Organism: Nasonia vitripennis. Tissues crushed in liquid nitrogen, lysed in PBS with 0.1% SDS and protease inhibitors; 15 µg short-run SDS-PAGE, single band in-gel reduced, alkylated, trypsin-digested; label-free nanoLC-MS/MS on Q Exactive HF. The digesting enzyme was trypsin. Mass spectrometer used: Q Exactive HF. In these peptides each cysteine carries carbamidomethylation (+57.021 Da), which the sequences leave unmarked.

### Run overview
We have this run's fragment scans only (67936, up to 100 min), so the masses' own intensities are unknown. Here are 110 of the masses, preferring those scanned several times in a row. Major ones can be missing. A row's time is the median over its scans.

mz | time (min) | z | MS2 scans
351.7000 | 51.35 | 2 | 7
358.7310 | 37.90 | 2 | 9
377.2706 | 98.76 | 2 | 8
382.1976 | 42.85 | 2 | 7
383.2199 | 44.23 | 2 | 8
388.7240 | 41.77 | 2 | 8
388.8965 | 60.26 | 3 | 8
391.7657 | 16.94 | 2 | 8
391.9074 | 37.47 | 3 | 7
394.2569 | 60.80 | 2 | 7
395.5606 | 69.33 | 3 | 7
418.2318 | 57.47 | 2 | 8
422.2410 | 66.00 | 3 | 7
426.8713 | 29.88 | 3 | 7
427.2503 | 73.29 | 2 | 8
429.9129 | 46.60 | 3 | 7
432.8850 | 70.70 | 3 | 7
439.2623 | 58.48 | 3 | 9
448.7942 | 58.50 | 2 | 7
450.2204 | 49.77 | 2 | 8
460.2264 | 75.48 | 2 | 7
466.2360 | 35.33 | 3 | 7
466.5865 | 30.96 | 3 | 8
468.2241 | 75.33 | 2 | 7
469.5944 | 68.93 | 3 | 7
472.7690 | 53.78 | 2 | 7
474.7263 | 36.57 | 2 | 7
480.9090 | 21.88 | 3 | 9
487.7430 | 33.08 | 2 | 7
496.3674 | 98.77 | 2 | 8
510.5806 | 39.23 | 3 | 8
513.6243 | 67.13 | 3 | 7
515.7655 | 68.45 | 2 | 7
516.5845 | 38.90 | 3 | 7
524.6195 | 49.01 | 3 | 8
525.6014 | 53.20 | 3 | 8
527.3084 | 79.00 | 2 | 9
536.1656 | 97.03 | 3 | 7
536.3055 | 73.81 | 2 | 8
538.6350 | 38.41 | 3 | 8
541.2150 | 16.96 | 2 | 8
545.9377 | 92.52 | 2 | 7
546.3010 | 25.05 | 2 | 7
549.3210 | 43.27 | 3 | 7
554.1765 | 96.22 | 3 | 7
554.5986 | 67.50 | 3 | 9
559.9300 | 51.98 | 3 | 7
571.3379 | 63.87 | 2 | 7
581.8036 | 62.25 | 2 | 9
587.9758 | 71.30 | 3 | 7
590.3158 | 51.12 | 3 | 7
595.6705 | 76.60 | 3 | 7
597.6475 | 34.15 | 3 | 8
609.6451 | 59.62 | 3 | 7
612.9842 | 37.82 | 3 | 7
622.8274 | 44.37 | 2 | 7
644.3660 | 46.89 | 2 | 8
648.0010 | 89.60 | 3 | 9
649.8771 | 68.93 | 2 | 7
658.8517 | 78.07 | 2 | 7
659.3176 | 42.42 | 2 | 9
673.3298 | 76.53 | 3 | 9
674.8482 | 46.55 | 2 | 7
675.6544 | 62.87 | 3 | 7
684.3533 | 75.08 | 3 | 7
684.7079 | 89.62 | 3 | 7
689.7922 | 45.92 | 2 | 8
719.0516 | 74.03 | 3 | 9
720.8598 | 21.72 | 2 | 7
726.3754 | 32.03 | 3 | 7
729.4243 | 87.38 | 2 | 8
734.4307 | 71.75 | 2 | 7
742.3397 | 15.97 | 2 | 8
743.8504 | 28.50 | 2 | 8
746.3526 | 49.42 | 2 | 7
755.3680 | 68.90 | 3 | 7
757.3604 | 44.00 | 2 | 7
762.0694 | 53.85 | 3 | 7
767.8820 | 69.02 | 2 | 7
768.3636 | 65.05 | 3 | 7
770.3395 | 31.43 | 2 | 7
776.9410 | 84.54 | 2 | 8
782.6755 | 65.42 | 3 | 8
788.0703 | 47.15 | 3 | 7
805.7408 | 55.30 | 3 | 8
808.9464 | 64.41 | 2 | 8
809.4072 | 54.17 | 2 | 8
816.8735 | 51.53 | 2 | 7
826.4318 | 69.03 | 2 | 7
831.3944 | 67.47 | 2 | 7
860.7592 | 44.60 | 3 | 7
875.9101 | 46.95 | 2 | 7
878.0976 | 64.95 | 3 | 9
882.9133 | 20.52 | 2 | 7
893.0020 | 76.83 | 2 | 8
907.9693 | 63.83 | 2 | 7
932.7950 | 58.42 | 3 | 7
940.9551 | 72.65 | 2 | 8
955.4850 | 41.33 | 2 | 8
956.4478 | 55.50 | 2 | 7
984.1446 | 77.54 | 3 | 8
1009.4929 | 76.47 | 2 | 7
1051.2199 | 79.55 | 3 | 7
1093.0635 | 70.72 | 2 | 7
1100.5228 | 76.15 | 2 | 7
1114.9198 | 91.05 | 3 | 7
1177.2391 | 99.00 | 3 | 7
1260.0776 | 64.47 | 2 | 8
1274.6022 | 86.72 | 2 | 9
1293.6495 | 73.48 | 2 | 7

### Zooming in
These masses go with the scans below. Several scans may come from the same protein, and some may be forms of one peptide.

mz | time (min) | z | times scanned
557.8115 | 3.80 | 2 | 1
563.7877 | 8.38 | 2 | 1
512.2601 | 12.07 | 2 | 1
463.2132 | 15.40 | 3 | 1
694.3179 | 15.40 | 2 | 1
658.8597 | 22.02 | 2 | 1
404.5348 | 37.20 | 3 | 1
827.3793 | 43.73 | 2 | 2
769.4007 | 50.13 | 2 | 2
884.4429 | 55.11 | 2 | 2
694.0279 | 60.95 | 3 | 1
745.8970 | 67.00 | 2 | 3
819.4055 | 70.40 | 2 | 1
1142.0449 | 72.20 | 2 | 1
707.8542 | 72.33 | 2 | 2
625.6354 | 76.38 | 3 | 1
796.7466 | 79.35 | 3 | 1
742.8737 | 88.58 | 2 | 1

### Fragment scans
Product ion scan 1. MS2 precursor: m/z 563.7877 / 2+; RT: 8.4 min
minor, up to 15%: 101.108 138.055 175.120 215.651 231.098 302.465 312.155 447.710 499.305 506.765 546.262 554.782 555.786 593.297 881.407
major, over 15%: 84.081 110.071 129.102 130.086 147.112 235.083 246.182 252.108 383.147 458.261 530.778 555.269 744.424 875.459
Sequences that fit:
1. NHMTGKPDVK (confident, 99%)
Fragment assignments: 147.112 [y1] | 246.182 [y2] | 458.261 [y4] | 744.424 [y7] | 875.459 [y8] | 506.765 [y9++] | 252.108 [b2] | 383.147 [b3] | 881.407 [b8] | 129.102 [y1-H2O] | 130.086 [y1-NH3] | 235.083 [b2-NH3] | 554.782 [precursor-H2O++] | 555.269 [precursor-NH3++] | 312.155 [internal-PDV] | 84.081 [imm(K-NH3)] | 101.108 [imm(K)] | 110.071 [imm(H)]

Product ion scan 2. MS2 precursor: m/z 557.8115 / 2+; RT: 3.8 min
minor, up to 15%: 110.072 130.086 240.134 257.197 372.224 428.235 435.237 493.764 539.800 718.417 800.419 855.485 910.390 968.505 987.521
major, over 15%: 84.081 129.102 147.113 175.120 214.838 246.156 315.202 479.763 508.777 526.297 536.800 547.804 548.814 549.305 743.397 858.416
Sequences that fit:
1. KKDPTTEPAK (confident, 99%)
Fragment assignments: 147.113 [y1] | 315.202 [y3] | 743.397 [y7] | 858.416 [y8] | 493.764 [y9++] | 257.197 [b2] | 372.224 [b3] | 800.419 [b7] | 968.505 [b9] | 129.102 [y1-H2O] | 130.086 [y1-NH3] | 84.081 [imm(K-NH3)]

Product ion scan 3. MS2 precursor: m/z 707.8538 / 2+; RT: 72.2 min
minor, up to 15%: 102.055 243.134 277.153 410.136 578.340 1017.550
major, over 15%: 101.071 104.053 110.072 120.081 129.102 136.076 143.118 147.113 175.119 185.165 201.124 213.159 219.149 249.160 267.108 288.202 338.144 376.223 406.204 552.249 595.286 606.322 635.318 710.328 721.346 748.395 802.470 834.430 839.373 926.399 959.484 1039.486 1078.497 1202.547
Sequences that fit:
1. IVYLSEDYWAR (confident, 99%)
Fragment assignments: 175.119 [y1] | 710.328 [y5] | 839.373 [y6] | 926.399 [y7] | 1039.486 [y8] | 1202.547 [y9] | 213.159 [b2] | 376.223 [b3] | 185.165 [a2] | 201.124 [internal-LS] | 249.160 [internal-YL-CO] | 277.153 [internal-YL] | 102.055 [imm(E)] | 136.076 [imm(Y)]

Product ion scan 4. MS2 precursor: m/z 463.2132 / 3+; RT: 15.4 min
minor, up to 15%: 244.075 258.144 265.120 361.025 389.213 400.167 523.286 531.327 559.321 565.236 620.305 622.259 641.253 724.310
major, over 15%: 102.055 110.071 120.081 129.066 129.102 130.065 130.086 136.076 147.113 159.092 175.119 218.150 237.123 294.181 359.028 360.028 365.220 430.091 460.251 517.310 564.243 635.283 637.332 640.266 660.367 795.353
Sequences that fit:
1. DGTHTQLAGCEAK (fairly confident, 90%)
Fragment assignments: 147.113 [y1] | 218.150 [y2] | 564.243 [y5] | 635.283 [y6] | 640.266 [b6] | 129.102 [y1-H2O] | 130.086 [y1-NH3] | 622.259 [b6-H2O] | 102.055 [imm(E)] | 110.071 [imm(H)]

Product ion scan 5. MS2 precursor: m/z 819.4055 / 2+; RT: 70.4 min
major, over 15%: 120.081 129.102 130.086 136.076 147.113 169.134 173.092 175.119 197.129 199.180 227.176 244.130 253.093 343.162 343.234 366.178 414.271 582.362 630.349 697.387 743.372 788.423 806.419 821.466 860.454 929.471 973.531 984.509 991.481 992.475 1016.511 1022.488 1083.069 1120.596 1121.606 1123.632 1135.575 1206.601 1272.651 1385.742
Sequences that fit:
1. SSVDEFIYDPAPAVK (fairly confident, 90%)
Fragment assignments: 147.113 [y1] | 414.271 [y4] | 582.362 [y6] | 697.387 [y7] | 860.454 [y8] | 973.531 [y9] | 1120.596 [y10] | 129.102 [y1-H2O] | 130.086 [y1-NH3] | 120.081 [imm(F)] | 136.076 [imm(Y)] | 1121.606 [y10 isotope]

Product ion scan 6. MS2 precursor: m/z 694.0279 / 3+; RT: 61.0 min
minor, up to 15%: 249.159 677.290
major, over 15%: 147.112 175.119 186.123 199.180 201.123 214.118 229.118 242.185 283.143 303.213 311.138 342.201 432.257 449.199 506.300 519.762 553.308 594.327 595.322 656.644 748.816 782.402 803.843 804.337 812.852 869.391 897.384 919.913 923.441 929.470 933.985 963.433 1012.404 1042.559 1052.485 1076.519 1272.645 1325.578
Sequences that fit:
1. NVTKDHITEIFSTYGNIK (fairly confident, 90%)
Fragment assignments: 147.112 [y1] | 594.327 [y5] | 782.402 [y7] | 929.470 [y8] | 1042.559 [y9] | 1272.645 [y11] | 933.985 [y16++] | 214.118 [b2] | 519.762 [b9++] | 242.185 [y2-H2O] | 186.123 [a2]
Probable co-eluting peptide: DIIIQDDDVECTMVEKR [z=3] - 175.119 [y1] | 229.118 [b2] | 303.213 [y2] | 342.201 [b3] | 432.257 [y3] | 923.441 [y7] | 1052.485 [y8]

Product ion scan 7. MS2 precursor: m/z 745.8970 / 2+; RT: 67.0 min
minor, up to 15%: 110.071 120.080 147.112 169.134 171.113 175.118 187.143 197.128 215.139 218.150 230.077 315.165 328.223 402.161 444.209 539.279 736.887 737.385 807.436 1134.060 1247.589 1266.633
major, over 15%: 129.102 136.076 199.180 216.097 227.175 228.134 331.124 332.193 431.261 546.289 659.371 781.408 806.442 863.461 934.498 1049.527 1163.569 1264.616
Sequences that fit:
1. ILTNDAGFLDVNAK (confident, 99%)
Fragment assignments: 147.112 [y1] | 218.150 [y2] | 332.193 [y3] | 431.261 [y4] | 546.289 [y5] | 659.371 [y6] | 806.442 [y7] | 863.461 [y8] | 934.498 [y9] | 1049.527 [y10] | 1163.569 [y11] | 1264.616 [y12] | 227.175 [b2] | 328.223 [b3] | 129.102 [y1-H2O] | 315.165 [y3-NH3] | 1247.589 [y12-NH3] | 539.279 [b5-H2O] | 199.180 [a2] | 736.887 [precursor-H2O++] | 737.385 [precursor-NH3++] | 187.143 [internal-LT-CO] | 197.128 [internal-LT-H2O] | 215.139 [internal-LT] | 216.097 [internal-TN] | 230.077 [internal-ND] | 331.124 [internal-TND] | 402.161 [internal-TNDA] | 444.209 [internal-LTND] | 120.080 [imm(F)]

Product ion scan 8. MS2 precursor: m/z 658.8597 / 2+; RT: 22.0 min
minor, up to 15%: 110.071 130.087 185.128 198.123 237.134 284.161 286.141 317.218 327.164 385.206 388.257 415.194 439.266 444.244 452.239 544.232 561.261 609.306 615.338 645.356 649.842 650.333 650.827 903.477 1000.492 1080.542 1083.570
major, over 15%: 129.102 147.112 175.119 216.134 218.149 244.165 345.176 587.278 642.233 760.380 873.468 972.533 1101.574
Sequences that fit:
1. SKEVLDQEAVAK (confident, 99%)
Fragment assignments: 147.112 [y1] | 218.149 [y2] | 317.218 [y3] | 388.257 [y4] | 645.356 [y6] | 760.380 [y7] | 873.468 [y8] | 972.533 [y9] | 1101.574 [y10] | 615.338 [y11++] | 216.134 [b2] | 345.176 [b3] | 444.244 [b4] | 1000.492 [b9] | 129.102 [y1-H2O] | 130.087 [y1-NH3] | 1083.570 [y10-H2O] | 198.123 [b2-H2O] | 327.164 [b3-H2O]

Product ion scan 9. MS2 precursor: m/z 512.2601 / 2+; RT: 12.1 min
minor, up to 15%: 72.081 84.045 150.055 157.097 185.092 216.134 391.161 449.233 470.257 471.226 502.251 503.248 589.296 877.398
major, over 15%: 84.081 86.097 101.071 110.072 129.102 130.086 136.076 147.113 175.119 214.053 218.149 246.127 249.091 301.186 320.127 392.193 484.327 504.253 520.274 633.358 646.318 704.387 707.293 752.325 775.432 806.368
Sequences that fit:
1. TM(ox)AAIASQSK (confident, 99%)
Fragment assignments: 147.113 [y1] | 449.233 [y4] | 520.274 [y5] | 633.358 [y6] | 704.387 [y7] | 775.432 [y8] | 249.091 [b2] | 320.127 [b3] | 391.161 [b4] | 504.253 [b5] | 877.398 [b9] | 129.102 [y1-H2O] | 130.086 [y1-NH3] | 216.134 [y2-H2O] | 185.092 [b2-CH4SO] | 503.248 [precursor-H2O++] | 84.045 [imm(Q-NH3)] | 84.081 [imm(K-NH3)] | 86.097 [imm(L/I)] | 101.071 [imm(Q)]

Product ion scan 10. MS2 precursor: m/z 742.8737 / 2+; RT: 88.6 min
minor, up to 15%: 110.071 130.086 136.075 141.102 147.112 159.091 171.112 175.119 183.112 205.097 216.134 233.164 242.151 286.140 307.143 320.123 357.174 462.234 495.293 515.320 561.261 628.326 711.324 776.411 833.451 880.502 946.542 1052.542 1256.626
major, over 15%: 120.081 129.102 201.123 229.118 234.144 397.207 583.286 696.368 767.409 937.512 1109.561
Sequences that fit:
1. DLFGDGLAIWYSK (confident, 99%)
Fragment assignments: 147.112 [y1] | 234.144 [y2] | 397.207 [y3] | 583.286 [y4] | 696.368 [y5] | 767.409 [y6] | 937.512 [y8] | 1052.542 [y9] | 1109.561 [y10] | 1256.626 [y11] | 229.118 [b2] | 129.102 [y1-H2O] | 130.086 [y1-NH3] | 216.134 [y2-H2O] | 201.123 [a2] | 171.112 [internal-GL] | 205.097 [internal-FG] | 242.151 [internal-GLA] | 286.140 [internal-DGL] | 320.123 [internal-FGD] | 357.174 [internal-DGLA] | 120.081 [imm(F)] | 136.075 [imm(Y)] | 159.091 [imm(W)]

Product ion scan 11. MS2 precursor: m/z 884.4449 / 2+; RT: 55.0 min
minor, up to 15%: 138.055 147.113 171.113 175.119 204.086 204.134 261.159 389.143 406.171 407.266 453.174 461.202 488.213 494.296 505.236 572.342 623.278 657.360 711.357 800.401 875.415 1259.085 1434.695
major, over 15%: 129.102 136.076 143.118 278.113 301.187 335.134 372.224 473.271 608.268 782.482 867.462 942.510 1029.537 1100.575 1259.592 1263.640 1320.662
Sequences that fit:
1. AVYNGYASCPLVTAPGK (confident, 99%)
Fragment assignments: 147.113 [y1] | 204.134 [y2] | 301.187 [y3] | 372.224 [y4] | 473.271 [y5] | 572.342 [y6] | 782.482 [y8] | 942.510 [y9] | 1029.537 [y10] | 1100.575 [y11] | 1263.640 [y12] | 1320.662 [y13] | 1434.695 [y14] | 171.113 [b2] | 505.236 [b5] | 129.102 [y1-H2O] | 488.213 [b5-NH3] | 143.118 [a2] | 278.113 [internal-YN] | 335.134 [internal-YNG] | 406.171 [internal-NGYA] | 136.076 [imm(Y)]

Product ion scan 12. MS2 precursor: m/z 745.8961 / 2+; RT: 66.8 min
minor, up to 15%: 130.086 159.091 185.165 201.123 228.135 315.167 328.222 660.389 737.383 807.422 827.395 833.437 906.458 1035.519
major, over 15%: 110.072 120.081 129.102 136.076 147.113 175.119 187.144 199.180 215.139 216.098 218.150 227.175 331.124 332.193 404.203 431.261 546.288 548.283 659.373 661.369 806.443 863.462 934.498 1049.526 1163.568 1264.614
Same precursor as scan 7 and at about the same time. Shared peaks include that scan's y5, y6, y7, y8, y9, y10, y11 and y12.
Sequences that fit:
1. ILTNDAGFLDVNAK (confident, 99%)
Fragment assignments: 147.113 [y1] | 218.150 [y2] | 332.193 [y3] | 431.261 [y4] | 546.288 [y5] | 659.373 [y6] | 806.443 [y7] | 863.462 [y8] | 934.498 [y9] | 1049.526 [y10] | 1163.568 [y11] | 1264.614 [y12] | 227.175 [b2] | 328.222 [b3] | 129.102 [y1-H2O] | 130.086 [y1-NH3] | 201.123 [y2-NH3] | 315.167 [y3-NH3] | 199.180 [a2] | 737.383 [precursor-NH3++] | 187.144 [internal-LT-CO] | 215.139 [internal-LT] | 216.098 [internal-TN] | 331.124 [internal-TND] | 120.081 [imm(F)]

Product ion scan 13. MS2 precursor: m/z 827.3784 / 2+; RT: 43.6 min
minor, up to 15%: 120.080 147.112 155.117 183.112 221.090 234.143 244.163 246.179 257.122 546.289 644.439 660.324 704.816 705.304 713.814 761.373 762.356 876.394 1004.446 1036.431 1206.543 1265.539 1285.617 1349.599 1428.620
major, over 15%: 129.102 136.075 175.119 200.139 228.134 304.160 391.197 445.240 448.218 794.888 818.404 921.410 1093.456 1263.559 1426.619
Sequences that fit:
1. NIYGLGDCTNTPNSK (confident, 99%)
Fragment assignments: 147.112 [y1] | 234.143 [y2] | 445.240 [y4] | 546.289 [y5] | 660.324 [y6] | 761.373 [y7] | 921.410 [y8] | 1036.431 [y9] | 1093.456 [y10] | 1206.543 [y11] | 1263.559 [y12] | 1426.619 [y13] | 713.814 [y13++] | 228.134 [b2] | 391.197 [b3] | 448.218 [b4] | 129.102 [y1-H2O] | 704.816 [y13-H2O++] | 705.304 [y13-NH3++] | 200.139 [a2] | 221.090 [internal-YG] | 136.075 [imm(Y)]

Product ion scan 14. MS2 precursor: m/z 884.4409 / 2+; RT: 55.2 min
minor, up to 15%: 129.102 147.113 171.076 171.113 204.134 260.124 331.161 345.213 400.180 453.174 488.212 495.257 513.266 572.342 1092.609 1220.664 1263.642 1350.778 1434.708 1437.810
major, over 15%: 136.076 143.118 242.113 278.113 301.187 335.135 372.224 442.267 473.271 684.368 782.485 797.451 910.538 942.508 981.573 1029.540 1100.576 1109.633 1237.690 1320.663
Same precursor as scan 11 and at about the same time. Shared peaks include scan 11's y6, y8, y9, y10, y11, y12, y13 and y14.
Sequences that fit:
1. AVYNGYASCPLVTAPGK (confident, 99%)
Fragment assignments: 147.113 [y1] | 204.134 [y2] | 301.187 [y3] | 372.224 [y4] | 473.271 [y5] | 572.342 [y6] | 782.485 [y8] | 942.508 [y9] | 1029.540 [y10] | 1100.576 [y11] | 1263.642 [y12] | 1320.663 [y13] | 1434.708 [y14] | 171.113 [b2] | 129.102 [y1-H2O] | 488.212 [b5-NH3] | 143.118 [a2] | 278.113 [internal-YN] | 335.135 [internal-YNG] | 136.076 [imm(Y)]
Probable co-eluting peptide: STAASLQQALINQPPTK [z=2] - 260.124 [b3] | 331.161 [b4] | 345.213 [y3] | 442.267 [y4] | 684.368 [y6] | 797.451 [y7] | 910.538 [y8] | 981.573 [y9] | 1109.633 [y10] | 1237.690 [y11] | 1350.778 [y12] | 1437.810 [y13]

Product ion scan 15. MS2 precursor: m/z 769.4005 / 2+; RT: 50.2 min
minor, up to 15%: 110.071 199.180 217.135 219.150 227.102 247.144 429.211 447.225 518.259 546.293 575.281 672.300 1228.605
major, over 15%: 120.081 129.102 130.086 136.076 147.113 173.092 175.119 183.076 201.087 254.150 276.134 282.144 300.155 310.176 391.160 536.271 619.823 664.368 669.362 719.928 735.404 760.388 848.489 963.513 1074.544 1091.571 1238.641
Sequences that fit:
1. EAVFQDLAKPEYK (confident, 99%)
Fragment assignments: 147.113 [y1] | 310.176 [y2] | 536.271 [y4] | 664.368 [y5] | 735.404 [y6] | 848.489 [y7] | 963.513 [y8] | 1091.571 [y9] | 546.293 [y9++] | 1238.641 [y10] | 619.823 [y10++] | 669.362 [y11++] | 201.087 [b2] | 300.155 [b3] | 447.225 [b4] | 575.281 [b5] | 129.102 [y1-H2O] | 130.086 [y1-NH3] | 518.259 [y4-H2O] | 1074.544 [y9-NH3] | 183.076 [b2-H2O] | 282.144 [b3-H2O] | 429.211 [b4-H2O] | 672.300 [b6-H2O] | 173.092 [a2] | 760.388 [precursor-H2O++] | 219.150 [internal-VF-CO] | 227.102 [internal-PE] | 247.144 [internal-VF] | 276.134 [internal-FQ] | 391.160 [internal-FQD] | 120.081 [imm(F)] | 136.076 [imm(Y)]

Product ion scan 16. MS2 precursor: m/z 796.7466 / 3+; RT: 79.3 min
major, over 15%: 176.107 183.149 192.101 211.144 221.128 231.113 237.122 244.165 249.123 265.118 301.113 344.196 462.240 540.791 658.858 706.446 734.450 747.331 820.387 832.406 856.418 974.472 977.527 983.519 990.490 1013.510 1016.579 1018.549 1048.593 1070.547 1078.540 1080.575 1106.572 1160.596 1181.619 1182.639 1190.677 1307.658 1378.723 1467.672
Sequences that fit:
1. FTINYSMLHVTPPM(ox)GPPEVLK via the M+1 peak (fairly confident, 85%)
2. none of these (doubtful, 15%)
Fragment assignments: 983.519 [y9] | 1080.575 [y10] | 540.791 [y10++] | 1181.619 [y11] | 1013.510 [y18++] | 249.123 [b2] | 1016.579 [y10-CH4SO] | 231.113 [b2-H2O] | 344.196 [b3-H2O] | 221.128 [a2]

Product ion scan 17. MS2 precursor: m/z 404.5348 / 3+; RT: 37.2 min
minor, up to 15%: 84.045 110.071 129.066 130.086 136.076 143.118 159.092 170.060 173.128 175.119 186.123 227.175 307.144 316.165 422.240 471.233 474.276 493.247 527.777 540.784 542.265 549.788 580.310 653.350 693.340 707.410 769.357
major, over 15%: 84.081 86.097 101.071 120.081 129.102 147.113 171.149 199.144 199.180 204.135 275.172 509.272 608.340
Sequences that fit:
1. GAWKECFSVK (fairly confident, 90%)
Fragment assignments: 147.113 [y1] | 769.357 [y6] | 542.265 [y8++] | 129.066 [b2] | 129.102 [y1-H2O] | 130.086 [y1-NH3] | 101.071 [a2] | 84.045 [imm(E-H2O)] | 84.081 [imm(K-NH3)] | 120.081 [imm(F)] | 159.092 [imm(W)]
Probable co-eluting peptide: VVVSFAGK [z=2] - 199.144 [b2] | 204.135 [y2] | 275.172 [y3] | 422.240 [y4] | 509.272 [y5] | 608.340 [y6] | 707.410 [y7]

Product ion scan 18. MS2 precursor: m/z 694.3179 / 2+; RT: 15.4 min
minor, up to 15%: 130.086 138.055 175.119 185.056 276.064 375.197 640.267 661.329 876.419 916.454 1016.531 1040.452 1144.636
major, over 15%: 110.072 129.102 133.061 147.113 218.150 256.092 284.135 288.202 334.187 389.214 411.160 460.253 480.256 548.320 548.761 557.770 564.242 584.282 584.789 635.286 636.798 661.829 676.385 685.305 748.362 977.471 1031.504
The same neutral mass as scan 4, in a different charge state and at about the same time. Recurring here: that scan's b6, y1, y2, y5 and y6.
Sequences that fit:
1. DGTHTQLAGCEAK (confident, 99%)
Fragment assignments: 147.113 [y1] | 218.150 [y2] | 564.242 [y5] | 635.286 [y6] | 748.362 [y7] | 876.419 [y8] | 977.471 [y9] | 557.770 [y10++] | 636.798 [y12++] | 411.160 [b4] | 640.267 [b6] | 129.102 [y1-H2O] | 130.086 [y1-NH3] | 548.761 [y10-H2O++] | 256.092 [b3-H2O] | 685.305 [precursor-H2O++] | 480.256 [internal-HTQL] | 110.072 [imm(H)]

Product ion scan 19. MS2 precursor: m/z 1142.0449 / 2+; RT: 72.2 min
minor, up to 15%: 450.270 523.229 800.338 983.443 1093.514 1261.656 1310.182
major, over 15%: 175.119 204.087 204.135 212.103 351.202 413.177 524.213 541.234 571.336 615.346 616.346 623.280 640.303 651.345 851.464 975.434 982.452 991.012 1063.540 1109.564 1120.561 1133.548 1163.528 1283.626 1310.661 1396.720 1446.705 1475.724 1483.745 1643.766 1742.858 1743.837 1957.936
Sequences that fit:
1. NPNSQVCSIYGPDTVSNVFGK (confident, 99%)
Fragment assignments: 204.135 [y2] | 351.202 [y3] | 450.270 [y4] | 651.345 [y6] | 851.464 [y8] | 1063.540 [y10] | 1120.561 [y11] | 1283.626 [y12] | 1396.720 [y13] | 1483.745 [y14] | 1643.766 [y15] | 1742.858 [y16] | 1957.936 [y18] | 212.103 [b2] | 413.177 [b4] | 541.234 [b5] | 640.303 [b6] | 800.338 [b7] | 1163.528 [b10] | 523.229 [b5-H2O] | 524.213 [b5-NH3] | 623.280 [b6-NH3] | 982.452 [b9-H2O]

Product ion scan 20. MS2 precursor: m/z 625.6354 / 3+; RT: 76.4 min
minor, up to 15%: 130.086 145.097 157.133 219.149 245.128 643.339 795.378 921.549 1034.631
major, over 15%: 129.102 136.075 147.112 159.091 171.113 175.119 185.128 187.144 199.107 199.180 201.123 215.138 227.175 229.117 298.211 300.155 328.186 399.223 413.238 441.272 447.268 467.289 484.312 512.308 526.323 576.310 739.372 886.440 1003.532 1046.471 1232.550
Sequences that fit:
1. TPSPFIWCFYESGKR (confident, 99%)
Fragment assignments: 175.119 [y1] | 447.268 [y4] | 576.310 [y5] | 739.372 [y6] | 886.440 [y7] | 1046.471 [y8] | 1232.550 [y9] | 795.378 [y12++] | 199.107 [b2] | 643.339 [b6] | 171.113 [a2] | 136.075 [imm(Y)] | 159.091 [imm(W)]

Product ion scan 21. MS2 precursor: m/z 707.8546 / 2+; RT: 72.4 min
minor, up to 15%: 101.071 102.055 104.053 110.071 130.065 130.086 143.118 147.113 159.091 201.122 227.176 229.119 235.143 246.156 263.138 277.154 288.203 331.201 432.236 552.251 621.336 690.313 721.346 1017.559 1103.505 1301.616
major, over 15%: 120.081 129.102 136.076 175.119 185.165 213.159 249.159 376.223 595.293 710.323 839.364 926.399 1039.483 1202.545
The same precursor as scan 3 and at about the same time. Recurring here: that scan's b2, b3, y1, y5, y6, y7, y8 and y9.
Sequences that fit:
1. IVYLSEDYWAR (confident, 99%)
Fragment assignments: 175.119 [y1] | 246.156 [y2] | 432.236 [y3] | 595.293 [y4] | 710.323 [y5] | 839.364 [y6] | 926.399 [y7] | 1039.483 [y8] | 1202.545 [y9] | 1301.616 [y10] | 213.159 [b2] | 376.223 [b3] | 185.165 [a2] | 201.122 [internal-LS] | 235.143 [internal-VY-CO] | 249.159 [internal-YL-CO] | 263.138 [internal-VY] | 277.154 [internal-YL] | 102.055 [imm(E)] | 136.076 [imm(Y)] | 159.091 [imm(W)]

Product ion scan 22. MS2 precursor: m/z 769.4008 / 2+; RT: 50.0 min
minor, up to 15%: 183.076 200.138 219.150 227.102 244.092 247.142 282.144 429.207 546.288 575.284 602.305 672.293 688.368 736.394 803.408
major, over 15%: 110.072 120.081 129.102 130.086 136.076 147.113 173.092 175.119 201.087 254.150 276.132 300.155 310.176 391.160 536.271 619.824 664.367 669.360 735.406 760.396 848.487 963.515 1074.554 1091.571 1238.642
Same precursor as scan 15 and at about the same time. The peaks in common include that scan's y6, y7, y8, y9, y9++, y10, y10++ and y11++.
Sequences that fit:
1. EAVFQDLAKPEYK (confident, 99%)
Fragment assignments: 147.113 [y1] | 310.176 [y2] | 536.271 [y4] | 664.367 [y5] | 735.406 [y6] | 848.487 [y7] | 963.515 [y8] | 1091.571 [y9] | 546.288 [y9++] | 1238.642 [y10] | 619.824 [y10++] | 669.360 [y11++] | 201.087 [b2] | 300.155 [b3] | 575.284 [b5] | 129.102 [y1-H2O] | 130.086 [y1-NH3] | 1074.554 [y9-NH3] | 183.076 [b2-H2O] | 282.144 [b3-H2O] | 672.293 [b6-H2O] | 173.092 [a2] | 760.396 [precursor-H2O++] | 200.138 [internal-AK] | 219.150 [internal-VF-CO] | 227.102 [internal-PE] | 244.092 [internal-QD] | 247.142 [internal-VF] | 276.132 [internal-FQ] | 391.160 [internal-FQD] | 120.081 [imm(F)] | 136.076 [imm(Y)]

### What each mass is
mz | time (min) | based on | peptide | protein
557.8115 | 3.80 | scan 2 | KKDPTTEPAK | Sulfide:quinone oxidoreductase, mitochondrial (A0A7M7G480)
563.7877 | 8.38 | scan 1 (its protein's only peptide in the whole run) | NHMTGKPDVK | Uncharacterized protein (A0A7M7Q6Q2) (rests on one peptide)
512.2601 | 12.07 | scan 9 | TM(ox)AAIASQSK | Sulfide:quinone oxidoreductase, mitochondrial (A0A7M7G480)
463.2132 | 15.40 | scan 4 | DGTHTQLAGCEAK | L-type lectin-like domain-containing protein (A0A7M7HAT4)
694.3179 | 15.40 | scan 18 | DGTHTQLAGCEAK | L-type lectin-like domain-containing protein (A0A7M7HAT4)
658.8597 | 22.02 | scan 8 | SKEVLDQEAVAK | Small ribosomal subunit protein mS25 (A0A7M7G7C8)
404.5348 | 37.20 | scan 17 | GAWKECFSVK | L-type lectin-like domain-containing protein (A0A7M7HAT4)
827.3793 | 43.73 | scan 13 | NIYGLGDCTNTPNSK | Sulfide:quinone oxidoreductase, mitochondrial (A0A7M7G480)
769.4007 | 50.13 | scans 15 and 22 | EAVFQDLAKPEYK | Sulfide:quinone oxidoreductase, mitochondrial (A0A7M7G480)
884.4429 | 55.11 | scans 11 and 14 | AVYNGYASCPLVTAPGK | Sulfide:quinone oxidoreductase, mitochondrial (A0A7M7G480)
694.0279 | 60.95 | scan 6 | NVTKDHITEIFSTYGNIK | RRM domain-containing protein (A0A7M7QN73)
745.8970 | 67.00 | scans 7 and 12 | ILTNDAGFLDVNAK | Sulfide:quinone oxidoreductase, mitochondrial (A0A7M7G480)
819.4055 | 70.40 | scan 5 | SSVDEFIYDPAPAVK | -
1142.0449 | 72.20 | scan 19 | NPNSQVCSIYGPDTVSNVFGK | Sulfide:quinone oxidoreductase, mitochondrial (A0A7M7G480)
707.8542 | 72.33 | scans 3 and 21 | IVYLSEDYWAR | Sulfide:quinone oxidoreductase, mitochondrial (A0A7M7G480)
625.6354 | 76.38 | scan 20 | TPSPFIWCFYESGKR | Small ribosomal subunit protein mS25 (A0A7M7G7C8)
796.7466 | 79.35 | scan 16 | FTINYSMLHVTPPM(ox)GPPEVLK via the M+1 peak | Sulfide:quinone oxidoreductase, mitochondrial (A0A7M7G480)
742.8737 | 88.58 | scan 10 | DLFGDGLAIWYSK | L-type lectin-like domain-containing protein (A0A7M7HAT4)

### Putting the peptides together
- Scans 2, 3, 7, 9, 11, 12, 13, 14, 15, 16, 19, 21 and 22: 9 peptides of Sulfide:quinone oxidoreductase, mitochondrial (A0A7M7G480). These scans cover residues 153-173, 200-210, 264-297, 301-314, 323-347, 364-380 and 443-452 of its 453 residues.
- Scans 4, 10, 17 and 18: 3 peptides of L-type lectin-like domain-containing protein (100119012, A0A7M7HAT4). These scans cover residues 100-112, 167-179 and 208-217 of its 326 residues.
- Scans 8 and 20: 2 peptides of Small ribosomal subunit protein mS25 (100114094, A0A7M7G7C8). These scans cover residues 72-86 and 110-121 of its 169 residues.